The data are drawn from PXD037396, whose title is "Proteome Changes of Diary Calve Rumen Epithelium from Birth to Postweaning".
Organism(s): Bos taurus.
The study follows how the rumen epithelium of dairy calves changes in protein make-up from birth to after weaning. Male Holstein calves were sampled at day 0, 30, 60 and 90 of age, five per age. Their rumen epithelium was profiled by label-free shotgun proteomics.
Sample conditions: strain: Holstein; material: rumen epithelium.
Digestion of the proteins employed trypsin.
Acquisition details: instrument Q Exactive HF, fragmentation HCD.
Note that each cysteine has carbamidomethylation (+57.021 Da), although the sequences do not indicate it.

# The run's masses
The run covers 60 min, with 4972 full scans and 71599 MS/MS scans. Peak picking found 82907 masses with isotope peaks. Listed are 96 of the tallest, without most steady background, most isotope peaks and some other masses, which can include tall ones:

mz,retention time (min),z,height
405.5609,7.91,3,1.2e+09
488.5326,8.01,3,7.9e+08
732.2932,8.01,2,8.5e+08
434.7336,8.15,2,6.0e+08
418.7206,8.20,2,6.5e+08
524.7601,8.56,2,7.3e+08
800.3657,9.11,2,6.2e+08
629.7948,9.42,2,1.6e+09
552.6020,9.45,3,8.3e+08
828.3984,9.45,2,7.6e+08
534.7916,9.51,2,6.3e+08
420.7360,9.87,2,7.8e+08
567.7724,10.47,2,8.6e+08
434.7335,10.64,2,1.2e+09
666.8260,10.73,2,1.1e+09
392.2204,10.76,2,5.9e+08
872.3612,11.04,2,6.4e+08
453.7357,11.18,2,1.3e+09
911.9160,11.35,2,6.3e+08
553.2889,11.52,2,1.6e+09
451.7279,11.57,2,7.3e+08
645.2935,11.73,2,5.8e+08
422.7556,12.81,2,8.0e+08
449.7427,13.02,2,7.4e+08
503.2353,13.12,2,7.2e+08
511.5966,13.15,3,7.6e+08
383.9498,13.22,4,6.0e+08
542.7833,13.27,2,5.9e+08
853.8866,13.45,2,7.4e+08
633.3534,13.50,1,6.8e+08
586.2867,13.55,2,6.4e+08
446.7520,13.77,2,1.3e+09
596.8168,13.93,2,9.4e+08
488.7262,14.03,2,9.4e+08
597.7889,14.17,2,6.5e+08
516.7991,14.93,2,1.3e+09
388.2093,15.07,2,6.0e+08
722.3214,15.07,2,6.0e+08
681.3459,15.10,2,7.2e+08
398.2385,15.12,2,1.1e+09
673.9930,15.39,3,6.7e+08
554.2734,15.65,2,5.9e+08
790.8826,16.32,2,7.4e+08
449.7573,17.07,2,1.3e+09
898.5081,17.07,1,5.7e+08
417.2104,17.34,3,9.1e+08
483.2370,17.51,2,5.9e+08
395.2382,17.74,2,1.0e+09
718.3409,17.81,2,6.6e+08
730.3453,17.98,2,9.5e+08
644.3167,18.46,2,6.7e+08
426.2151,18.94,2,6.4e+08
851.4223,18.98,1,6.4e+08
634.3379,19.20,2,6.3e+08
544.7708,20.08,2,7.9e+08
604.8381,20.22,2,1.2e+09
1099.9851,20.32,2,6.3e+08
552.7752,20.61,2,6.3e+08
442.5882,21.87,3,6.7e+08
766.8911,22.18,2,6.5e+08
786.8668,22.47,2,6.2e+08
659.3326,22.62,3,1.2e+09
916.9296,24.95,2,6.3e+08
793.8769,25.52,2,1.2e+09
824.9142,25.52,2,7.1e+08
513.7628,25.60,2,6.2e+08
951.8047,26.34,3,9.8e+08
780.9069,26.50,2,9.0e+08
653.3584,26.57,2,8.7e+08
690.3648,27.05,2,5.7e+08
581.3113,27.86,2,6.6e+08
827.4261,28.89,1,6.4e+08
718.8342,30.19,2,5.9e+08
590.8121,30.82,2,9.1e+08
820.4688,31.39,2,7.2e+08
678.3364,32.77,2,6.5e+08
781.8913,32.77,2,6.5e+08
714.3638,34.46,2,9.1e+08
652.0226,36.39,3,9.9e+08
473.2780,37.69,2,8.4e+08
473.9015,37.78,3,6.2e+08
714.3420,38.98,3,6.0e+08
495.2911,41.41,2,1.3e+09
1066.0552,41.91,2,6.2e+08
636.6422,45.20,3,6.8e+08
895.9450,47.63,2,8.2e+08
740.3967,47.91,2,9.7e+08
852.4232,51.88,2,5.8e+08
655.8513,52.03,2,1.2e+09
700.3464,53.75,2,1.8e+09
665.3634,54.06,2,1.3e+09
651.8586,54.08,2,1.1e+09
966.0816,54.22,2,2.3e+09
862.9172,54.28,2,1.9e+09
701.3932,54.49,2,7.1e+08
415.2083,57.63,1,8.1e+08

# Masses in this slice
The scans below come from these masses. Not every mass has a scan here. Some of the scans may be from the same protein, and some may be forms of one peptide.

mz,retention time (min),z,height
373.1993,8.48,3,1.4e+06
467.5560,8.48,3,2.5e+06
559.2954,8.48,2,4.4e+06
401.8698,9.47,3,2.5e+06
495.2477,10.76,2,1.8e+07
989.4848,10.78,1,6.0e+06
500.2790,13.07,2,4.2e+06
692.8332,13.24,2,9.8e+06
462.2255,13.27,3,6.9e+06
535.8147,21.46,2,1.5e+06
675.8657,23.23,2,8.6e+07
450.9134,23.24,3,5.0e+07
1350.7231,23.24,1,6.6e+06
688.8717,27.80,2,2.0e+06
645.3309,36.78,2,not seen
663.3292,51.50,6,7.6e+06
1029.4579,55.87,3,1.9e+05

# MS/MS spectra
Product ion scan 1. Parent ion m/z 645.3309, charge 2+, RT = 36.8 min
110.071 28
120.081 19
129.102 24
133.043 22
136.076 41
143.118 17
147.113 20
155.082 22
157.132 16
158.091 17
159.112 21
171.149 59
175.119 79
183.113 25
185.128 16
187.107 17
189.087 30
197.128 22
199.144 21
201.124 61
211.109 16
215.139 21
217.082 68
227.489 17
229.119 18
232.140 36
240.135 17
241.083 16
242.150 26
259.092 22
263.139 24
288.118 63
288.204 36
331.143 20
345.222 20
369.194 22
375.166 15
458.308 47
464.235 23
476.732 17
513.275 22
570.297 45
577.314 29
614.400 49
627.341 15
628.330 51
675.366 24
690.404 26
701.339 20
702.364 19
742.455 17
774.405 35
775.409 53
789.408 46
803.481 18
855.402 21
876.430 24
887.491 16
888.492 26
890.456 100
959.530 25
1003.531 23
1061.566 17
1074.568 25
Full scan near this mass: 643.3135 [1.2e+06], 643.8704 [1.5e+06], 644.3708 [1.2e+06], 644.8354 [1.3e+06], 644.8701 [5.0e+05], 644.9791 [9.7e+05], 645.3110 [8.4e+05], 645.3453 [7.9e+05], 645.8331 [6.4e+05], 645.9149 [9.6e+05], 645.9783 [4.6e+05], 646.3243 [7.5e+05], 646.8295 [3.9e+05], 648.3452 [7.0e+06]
Assigned peaks:
- y1, 175.119
- y7, 775.409
- y2, 288.204
- y8, 888.492
- y9, 959.530
- imm. C(cam), 133.043
- b3, 331.143
- a2, 143.118
- y1-NH3, 158.091
Proposed sequence: GLCAIAQ[Deamidated]AESLR (45%)
From: Small ribosomal subunit protein uS3 (RPS3, Q3T169), if the peptide is right

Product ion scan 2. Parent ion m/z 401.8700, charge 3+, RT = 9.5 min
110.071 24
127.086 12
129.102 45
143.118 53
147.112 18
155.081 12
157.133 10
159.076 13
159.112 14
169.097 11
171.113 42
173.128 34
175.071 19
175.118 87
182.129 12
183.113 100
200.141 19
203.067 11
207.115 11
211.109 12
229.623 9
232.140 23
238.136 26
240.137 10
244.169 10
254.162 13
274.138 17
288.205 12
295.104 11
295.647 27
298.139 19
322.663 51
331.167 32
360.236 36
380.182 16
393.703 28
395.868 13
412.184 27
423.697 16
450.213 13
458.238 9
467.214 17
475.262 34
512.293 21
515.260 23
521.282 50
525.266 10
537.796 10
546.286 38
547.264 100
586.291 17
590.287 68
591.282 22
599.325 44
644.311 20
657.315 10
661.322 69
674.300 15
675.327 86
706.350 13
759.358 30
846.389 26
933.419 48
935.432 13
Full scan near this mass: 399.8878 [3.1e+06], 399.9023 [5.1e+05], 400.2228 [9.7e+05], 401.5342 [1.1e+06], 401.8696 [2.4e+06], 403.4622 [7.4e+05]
Assigned peaks:
- y1, 175.118
- y6, 661.322
- y5, 590.287
- y3, 360.236
- y4, 475.262
- y6++, 331.167
- b4-H2O, 412.184
- y5++, 295.647
- y4++, 238.136
- y2, 232.140
- a2, 200.141
- prec-H2O+++, 395.868
- b2-NH3, 211.109
- b5-H2O, 525.266
- y4-NH3, 458.238
- y4-NH3++, 229.623
Proposed sequence: QVDSLAN[Deamidated]DKGR (99%)
From: KRT4 protein (KRT4, A4IFP2)

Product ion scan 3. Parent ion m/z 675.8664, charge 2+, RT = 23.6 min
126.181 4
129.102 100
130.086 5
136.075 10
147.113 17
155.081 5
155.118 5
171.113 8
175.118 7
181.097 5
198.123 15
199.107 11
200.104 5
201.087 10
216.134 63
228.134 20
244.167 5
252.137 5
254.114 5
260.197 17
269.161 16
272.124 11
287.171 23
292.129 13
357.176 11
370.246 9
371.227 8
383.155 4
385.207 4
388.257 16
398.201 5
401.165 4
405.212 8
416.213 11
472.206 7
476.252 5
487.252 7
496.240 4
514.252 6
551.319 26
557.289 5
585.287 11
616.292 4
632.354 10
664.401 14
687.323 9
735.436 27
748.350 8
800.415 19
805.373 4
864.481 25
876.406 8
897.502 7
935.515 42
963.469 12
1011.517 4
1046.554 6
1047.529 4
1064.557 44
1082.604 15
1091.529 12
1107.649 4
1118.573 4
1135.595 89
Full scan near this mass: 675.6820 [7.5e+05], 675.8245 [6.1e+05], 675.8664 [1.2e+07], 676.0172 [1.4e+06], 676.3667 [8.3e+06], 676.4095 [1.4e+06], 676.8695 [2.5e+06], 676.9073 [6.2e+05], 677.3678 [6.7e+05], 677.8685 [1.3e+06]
Assigned peaks:
- y1-H2O, 129.102
- y10, 1135.595
- b2, 216.134
- y9, 1064.557
- y8, 935.515
- y6, 735.436
- y4, 551.319
- y7, 864.481
- b3, 287.171
- b8, 800.415
- y1, 147.113
- y2, 260.197
- b3-H2O, 269.161
- y3, 388.257
- b2-H2O, 198.123
- y5, 664.401
- internal YQ, 292.129
- b9, 963.469
- b10, 1091.529
- internal AEA, 272.124
- b2-NH3, 199.107
- b4, 416.213
- internal AE, 201.087
- y11++, 632.354
- imm. Y, 136.075
- b7, 687.323
- y3-H2O, 370.246
- internal LYQ, 405.212
- y3-NH3, 371.227
- b5, 487.252
- y9-H2O, 1046.554
- y1-NH3, 130.086
- internal ALYQ, 476.252
- b4-H2O, 398.201
- internal AEA-H2O, 254.114
- internal AEAE, 401.165
- internal AEAL, 385.207
- b6, 616.292
- y10-NH3, 1118.573
- y9-NH3, 1047.529
Proposed sequence: SKAEAEALYQIK (99%)
From: KRT4 protein (KRT4, A4IFP2)

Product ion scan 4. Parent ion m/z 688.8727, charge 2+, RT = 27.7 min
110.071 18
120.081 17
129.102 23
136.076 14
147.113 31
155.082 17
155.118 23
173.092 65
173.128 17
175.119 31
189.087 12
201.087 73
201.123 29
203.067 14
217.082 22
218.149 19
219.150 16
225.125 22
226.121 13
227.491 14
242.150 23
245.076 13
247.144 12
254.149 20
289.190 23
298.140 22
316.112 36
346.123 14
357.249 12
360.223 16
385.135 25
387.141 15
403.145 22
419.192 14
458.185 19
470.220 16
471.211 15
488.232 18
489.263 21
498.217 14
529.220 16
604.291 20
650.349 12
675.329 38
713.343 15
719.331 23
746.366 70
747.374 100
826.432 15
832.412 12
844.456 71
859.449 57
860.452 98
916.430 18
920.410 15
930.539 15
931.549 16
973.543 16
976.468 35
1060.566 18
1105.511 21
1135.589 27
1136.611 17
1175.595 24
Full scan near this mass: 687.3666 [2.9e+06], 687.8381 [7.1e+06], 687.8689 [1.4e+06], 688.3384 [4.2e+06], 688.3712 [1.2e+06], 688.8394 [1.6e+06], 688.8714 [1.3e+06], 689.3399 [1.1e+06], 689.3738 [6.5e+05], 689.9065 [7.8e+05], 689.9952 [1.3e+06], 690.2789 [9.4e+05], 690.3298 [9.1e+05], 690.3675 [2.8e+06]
Assigned peaks: none
Proposed sequence: unassigned

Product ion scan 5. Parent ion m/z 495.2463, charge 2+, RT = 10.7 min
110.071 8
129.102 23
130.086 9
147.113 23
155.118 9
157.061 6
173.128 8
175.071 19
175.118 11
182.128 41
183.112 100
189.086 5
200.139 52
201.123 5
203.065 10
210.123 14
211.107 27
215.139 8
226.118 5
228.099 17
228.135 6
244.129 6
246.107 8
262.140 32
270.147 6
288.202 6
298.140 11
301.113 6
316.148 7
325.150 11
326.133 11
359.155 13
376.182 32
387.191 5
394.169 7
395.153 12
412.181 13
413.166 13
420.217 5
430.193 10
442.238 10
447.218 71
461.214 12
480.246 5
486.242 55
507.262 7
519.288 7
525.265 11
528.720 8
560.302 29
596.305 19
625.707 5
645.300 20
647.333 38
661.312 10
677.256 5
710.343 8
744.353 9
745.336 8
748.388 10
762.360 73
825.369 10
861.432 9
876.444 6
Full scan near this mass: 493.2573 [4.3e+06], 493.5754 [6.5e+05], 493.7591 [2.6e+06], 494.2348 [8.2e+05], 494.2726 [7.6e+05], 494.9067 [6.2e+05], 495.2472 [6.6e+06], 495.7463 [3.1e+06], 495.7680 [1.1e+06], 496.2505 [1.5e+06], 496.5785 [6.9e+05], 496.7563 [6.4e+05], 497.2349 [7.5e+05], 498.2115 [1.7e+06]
Assigned peaks:
- internal SL-H2O, 183.112
- y7, 762.360
- y4, 447.218
- prec-H2O++, 486.242
- a2, 200.139
- y6, 647.333
- y3, 376.182
- y2, 262.140
- y5, 560.302
- b2-NH3, 211.107
- y1-H2O, 129.102
- y1, 147.113
- internal DS-CO, 175.071
- b6-H2O, 596.305
- b2-H2O, 210.123
- b4-NH3, 413.166
- y3-NH3, 359.155
- b4-H2O, 412.181
- internal DSL-H2O, 298.140
- b3-NH3, 326.133
- b5-H2O, 525.265
- b3-H2O, 325.150
- b4, 430.193
- b8-H2O, 825.369
- internal DS, 203.065
- y1-NH3, 130.086
- y8, 861.432
- y7-H2O, 744.353
- y7-NH3, 745.336
- b7-H2O, 710.343
- internal SL-CO, 173.128
- internal DSL, 316.148
- internal AND, 301.113
- b2, 228.135
- y2-H2O, 244.129
- internal SL, 201.123
Proposed sequence: QVDSLANDK (99%)
From: KRT4 protein (KRT4, A4IFP2)

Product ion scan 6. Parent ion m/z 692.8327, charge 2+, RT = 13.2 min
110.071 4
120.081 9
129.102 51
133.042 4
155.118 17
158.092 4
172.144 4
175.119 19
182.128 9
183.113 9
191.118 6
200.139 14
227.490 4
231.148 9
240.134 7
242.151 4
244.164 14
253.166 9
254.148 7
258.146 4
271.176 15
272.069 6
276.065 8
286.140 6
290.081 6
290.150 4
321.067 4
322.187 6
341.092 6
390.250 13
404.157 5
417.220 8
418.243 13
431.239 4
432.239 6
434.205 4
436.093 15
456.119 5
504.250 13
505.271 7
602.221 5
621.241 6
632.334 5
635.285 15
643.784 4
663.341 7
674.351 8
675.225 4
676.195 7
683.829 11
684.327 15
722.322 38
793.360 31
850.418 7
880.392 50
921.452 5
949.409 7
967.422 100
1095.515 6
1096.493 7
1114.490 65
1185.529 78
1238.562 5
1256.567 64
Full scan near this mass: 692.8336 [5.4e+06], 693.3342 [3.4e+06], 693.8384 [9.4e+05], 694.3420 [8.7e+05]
Assigned peaks:
- y11, 967.422
- y13, 1185.529
- y12, 1114.490
- y14, 1256.567
- y10, 880.392
- y8, 722.322
- y9, 793.360
- y1, 175.119
- b3, 271.176
- y7, 635.285
- prec-NH3++, 684.327
- b2, 200.139
- y6, 504.250
- b4, 418.243
- a4, 390.250
- prec-H2O++, 683.829
- b3-H2O, 253.166
- b2-H2O, 182.128
- imm. F, 120.081
- b2-NH3, 183.113
- y5, 417.220
- b5, 505.271
- b3-NH3, 254.148
- y11-H2O, 949.409
- b7, 663.341
- y14-H2O, 1238.562
- a2, 172.144
- y1-NH3, 158.092
- internal AAF, 290.150
Proposed sequence: KAAFSSASMSGGAGR (99%)
From: KRT4 protein (KRT4, A4IFP2)

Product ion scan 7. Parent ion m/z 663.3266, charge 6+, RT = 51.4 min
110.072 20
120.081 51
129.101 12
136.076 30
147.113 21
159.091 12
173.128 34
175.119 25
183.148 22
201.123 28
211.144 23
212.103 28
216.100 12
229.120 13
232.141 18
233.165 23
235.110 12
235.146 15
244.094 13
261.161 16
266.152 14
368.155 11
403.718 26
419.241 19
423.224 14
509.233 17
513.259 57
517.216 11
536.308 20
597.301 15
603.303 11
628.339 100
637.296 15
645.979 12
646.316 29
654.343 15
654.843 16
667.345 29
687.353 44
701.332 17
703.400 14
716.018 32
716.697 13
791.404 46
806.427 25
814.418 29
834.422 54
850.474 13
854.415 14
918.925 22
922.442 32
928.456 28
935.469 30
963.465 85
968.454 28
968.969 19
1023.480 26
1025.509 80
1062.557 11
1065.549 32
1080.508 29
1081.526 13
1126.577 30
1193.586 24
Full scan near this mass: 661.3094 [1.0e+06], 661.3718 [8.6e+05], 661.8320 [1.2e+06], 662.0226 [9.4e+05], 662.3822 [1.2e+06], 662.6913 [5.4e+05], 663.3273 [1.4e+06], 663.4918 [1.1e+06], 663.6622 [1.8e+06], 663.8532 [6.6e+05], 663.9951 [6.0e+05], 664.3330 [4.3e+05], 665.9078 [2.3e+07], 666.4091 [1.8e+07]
Assigned peaks:
- y19+++, 716.018
- b10, 1080.508
- y17+++ iso1, 646.316
- y17++, 968.454
- a2, 201.123
- y1, 175.119
- b11, 1193.586
- y16++, 918.925
- imm. H, 110.072
- y2, 232.141
- b11++, 597.301
- y15++, 854.415
- b2, 229.120
- y17+++, 645.979
- y4+++, 159.091
Proposed sequence: LN[Deamidated]GSEVGHWVLPPAQDQPLVEANHLLHESDTDKDGR (85%)
From: Reticulocalbin-3 (RCN3, Q2KJ39)

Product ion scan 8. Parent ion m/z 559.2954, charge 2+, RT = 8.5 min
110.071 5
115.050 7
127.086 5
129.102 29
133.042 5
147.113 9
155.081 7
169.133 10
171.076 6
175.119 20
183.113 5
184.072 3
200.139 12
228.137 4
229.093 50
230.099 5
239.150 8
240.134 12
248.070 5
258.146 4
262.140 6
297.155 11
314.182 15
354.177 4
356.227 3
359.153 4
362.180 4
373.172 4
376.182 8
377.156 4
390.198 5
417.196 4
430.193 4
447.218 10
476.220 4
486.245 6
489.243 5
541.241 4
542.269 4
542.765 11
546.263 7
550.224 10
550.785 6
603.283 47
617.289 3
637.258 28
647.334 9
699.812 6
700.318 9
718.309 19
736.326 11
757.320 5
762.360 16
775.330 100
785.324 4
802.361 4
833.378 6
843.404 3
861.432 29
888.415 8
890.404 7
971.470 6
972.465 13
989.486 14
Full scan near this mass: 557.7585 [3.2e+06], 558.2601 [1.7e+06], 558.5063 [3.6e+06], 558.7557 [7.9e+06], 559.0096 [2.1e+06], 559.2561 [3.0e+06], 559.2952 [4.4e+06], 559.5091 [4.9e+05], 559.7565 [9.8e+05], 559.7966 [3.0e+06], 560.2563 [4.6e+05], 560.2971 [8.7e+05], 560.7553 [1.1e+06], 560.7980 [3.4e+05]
Compared with scan 5, this peptide measures about 128.10 Da heavier. Recurring here: that scan's y1, y2, y3, y4, y6, y7 and y8. Moved by the same mass: scan 5's b2 to 356.227 (b3 here).
Assigned peaks:
- y8, 861.432
- y1-H2O, 129.102
- y7, 762.360
- y9, 989.486
- y9-NH3, 972.465
- b2-NH3, 240.134
- y4, 447.218
- y1, 147.113
- y6, 647.334
- y3, 376.182
- b2-H2O, 239.150
- b9++, 486.245
- b9, 971.470
- prec-NH3++, 550.785
- y2, 262.140
- y4-NH3, 430.193
- y3-NH3, 359.153
- y7-NH3++, 373.172
- b3, 356.227
Proposed sequence: KQVDSLANDK (99%)
From: KRT4 protein (KRT4, A4IFP2)
Apparently also in the isolation window: GGNIGDGGGAADR [z=2] - b2 115.050, y1 175.119, b3 229.093, y5 489.243, y6 546.263, y7 603.283, y8 718.309, y9 775.330, y10 888.415

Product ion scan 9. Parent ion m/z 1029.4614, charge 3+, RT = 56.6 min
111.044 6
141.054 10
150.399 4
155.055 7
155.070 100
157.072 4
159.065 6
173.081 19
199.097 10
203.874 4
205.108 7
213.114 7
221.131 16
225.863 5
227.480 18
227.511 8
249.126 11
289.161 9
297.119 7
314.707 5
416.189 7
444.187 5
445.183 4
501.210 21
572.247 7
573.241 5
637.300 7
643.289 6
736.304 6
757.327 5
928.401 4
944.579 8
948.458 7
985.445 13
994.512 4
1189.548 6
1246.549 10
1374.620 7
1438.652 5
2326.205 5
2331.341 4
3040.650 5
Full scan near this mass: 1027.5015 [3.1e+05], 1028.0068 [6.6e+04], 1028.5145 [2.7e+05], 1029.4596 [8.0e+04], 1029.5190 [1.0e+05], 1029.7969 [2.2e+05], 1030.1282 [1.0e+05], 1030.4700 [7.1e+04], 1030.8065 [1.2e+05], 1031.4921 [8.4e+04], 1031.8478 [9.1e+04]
Assigned peaks: none
Proposed sequence: not identified

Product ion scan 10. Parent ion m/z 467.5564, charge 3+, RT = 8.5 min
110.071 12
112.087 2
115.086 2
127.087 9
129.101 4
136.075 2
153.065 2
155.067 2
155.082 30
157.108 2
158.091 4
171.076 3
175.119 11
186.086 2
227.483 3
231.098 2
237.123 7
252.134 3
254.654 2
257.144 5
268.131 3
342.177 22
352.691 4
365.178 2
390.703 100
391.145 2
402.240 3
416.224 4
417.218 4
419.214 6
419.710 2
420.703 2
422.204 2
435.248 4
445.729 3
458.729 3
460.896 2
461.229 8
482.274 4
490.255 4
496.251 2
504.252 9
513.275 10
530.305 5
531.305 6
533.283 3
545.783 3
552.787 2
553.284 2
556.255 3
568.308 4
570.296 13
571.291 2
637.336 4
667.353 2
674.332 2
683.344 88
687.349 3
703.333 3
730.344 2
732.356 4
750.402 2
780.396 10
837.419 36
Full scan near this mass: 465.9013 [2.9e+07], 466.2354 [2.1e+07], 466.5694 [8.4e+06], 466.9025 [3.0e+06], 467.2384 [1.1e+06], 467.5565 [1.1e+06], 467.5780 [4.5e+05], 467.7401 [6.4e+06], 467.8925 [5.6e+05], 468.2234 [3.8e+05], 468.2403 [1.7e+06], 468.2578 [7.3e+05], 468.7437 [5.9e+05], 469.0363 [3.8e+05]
Relative to scan 6, this peptide measures about 16.00 Da heavier. The peaks in common include scan 6's y1, y5 and y6.
Assigned peaks:
- y1, 175.119
- b3-H2O++, 127.087
- y6, 504.252
- y5, 417.218
- y1-NH3, 158.091
- b8-H2O, 732.356
- imm. R-NH3, 112.087
- y1-H2O, 157.108
Proposed sequence: KAAFSSASM[Oxidation]SGGAGR (60%)
From: KRT4 protein (KRT4, A4IFP2), if the peptide is right

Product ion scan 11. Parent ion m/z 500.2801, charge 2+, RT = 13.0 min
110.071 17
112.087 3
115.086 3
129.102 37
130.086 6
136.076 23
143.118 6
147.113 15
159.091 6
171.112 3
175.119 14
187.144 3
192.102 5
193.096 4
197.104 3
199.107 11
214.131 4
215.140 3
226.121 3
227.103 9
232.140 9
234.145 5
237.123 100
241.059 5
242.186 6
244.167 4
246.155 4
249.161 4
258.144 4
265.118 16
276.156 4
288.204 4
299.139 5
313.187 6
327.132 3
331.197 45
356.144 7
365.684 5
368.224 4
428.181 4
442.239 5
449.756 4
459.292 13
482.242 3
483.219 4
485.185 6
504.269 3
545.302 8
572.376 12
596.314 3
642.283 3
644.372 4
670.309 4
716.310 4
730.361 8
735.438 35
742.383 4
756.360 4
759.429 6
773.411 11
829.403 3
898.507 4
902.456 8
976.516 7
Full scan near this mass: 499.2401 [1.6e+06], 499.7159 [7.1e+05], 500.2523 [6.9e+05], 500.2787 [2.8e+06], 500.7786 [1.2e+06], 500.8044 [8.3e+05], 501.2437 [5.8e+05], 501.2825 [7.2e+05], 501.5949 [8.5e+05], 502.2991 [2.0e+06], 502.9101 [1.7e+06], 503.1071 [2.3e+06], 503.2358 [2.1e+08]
Assigned peaks:
- a2, 237.123
- y3, 331.197
- y1-H2O, 129.102
- y6, 735.438
- imm. Y, 136.076
- b2, 265.118
- y1, 147.113
- y4, 459.292
- y5, 572.376
- y1-NH3, 130.086
- y3-H2O, 313.187
- internal LK, 242.186
- y2, 234.145
- internal YY-CO, 299.139
- y7++, 449.756
- y6++, 368.224
- y7, 898.507
- b3, 428.181
- internal YY, 327.132
Proposed sequence: TYYLKPSK (99%)
From: Nipsnap homolog 3A (NIPSNAP3A, G3X6L8)

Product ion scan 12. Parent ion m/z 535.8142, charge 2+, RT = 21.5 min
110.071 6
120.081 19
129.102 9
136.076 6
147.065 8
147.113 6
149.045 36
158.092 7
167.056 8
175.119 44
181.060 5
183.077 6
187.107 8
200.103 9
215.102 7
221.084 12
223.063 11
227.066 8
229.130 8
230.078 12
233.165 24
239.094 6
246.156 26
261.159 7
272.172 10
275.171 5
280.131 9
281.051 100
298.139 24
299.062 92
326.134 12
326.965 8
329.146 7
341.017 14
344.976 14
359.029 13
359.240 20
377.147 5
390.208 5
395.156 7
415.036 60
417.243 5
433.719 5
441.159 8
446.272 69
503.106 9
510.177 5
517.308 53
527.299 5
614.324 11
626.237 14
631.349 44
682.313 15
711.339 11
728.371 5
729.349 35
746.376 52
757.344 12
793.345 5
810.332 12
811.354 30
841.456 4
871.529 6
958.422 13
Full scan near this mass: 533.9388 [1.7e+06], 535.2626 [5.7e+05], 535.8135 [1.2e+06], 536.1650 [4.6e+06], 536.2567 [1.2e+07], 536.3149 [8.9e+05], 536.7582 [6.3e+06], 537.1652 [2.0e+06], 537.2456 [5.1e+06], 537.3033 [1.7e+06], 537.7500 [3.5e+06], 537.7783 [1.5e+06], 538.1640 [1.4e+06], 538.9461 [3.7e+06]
Assigned peaks:
- y1-H2O, 129.102
- b2, 200.103
- b3, 329.146
- b2-NH3, 183.077
- y1, 147.113
- y8, 871.529
- y2, 275.171
- y4, 417.243
- prec-NH3++, 527.299
Proposed sequence: AQEVLLAAQK (70%)
From: Small ribosomal subunit protein bS16m (MRPS16, P82915), if the peptide is right

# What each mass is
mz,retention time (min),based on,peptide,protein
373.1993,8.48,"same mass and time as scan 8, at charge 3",KQVDSLANDK,KRT4
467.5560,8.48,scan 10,KAAFSSASM[Oxidation]SGGAGR (uncertain),"KRT4, if the peptide is right"
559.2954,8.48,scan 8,KQVDSLANDK,KRT4
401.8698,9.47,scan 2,QVDSLAN[Deamidated]DKGR,KRT4
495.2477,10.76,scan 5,QVDSLANDK,KRT4
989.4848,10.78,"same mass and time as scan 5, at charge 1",QVDSLANDK,KRT4
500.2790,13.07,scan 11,TYYLKPSK,NIPSNAP3A
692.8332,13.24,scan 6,KAAFSSASMSGGAGR,KRT4
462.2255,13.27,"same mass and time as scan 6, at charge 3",KAAFSSASMSGGAGR,KRT4
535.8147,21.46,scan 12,AQEVLLAAQK (uncertain),"MRPS16, if the peptide is right"
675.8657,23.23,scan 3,SKAEAEALYQIK,KRT4
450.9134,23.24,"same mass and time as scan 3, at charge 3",SKAEAEALYQIK,KRT4
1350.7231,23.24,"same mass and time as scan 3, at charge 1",SKAEAEALYQIK,KRT4
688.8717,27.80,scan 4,not assigned,-
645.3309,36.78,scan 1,GLCAIAQ[Deamidated]AESLR (only a guess),"RPS3, if the peptide is right"
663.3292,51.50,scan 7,LN[Deamidated]GSEVGHWVLPPAQDQPLVEANHLLHESDTDKDGR,RCN3
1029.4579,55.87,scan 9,not assigned,-

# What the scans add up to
- Scans 2, 3, 5, 6 and 8: 5 peptides of KRT4 protein (KRT4, A4IFP2). These scans cover residues 27-41, 207-218 and 332-343 of its 549 residues. Scan 10 may belong here too.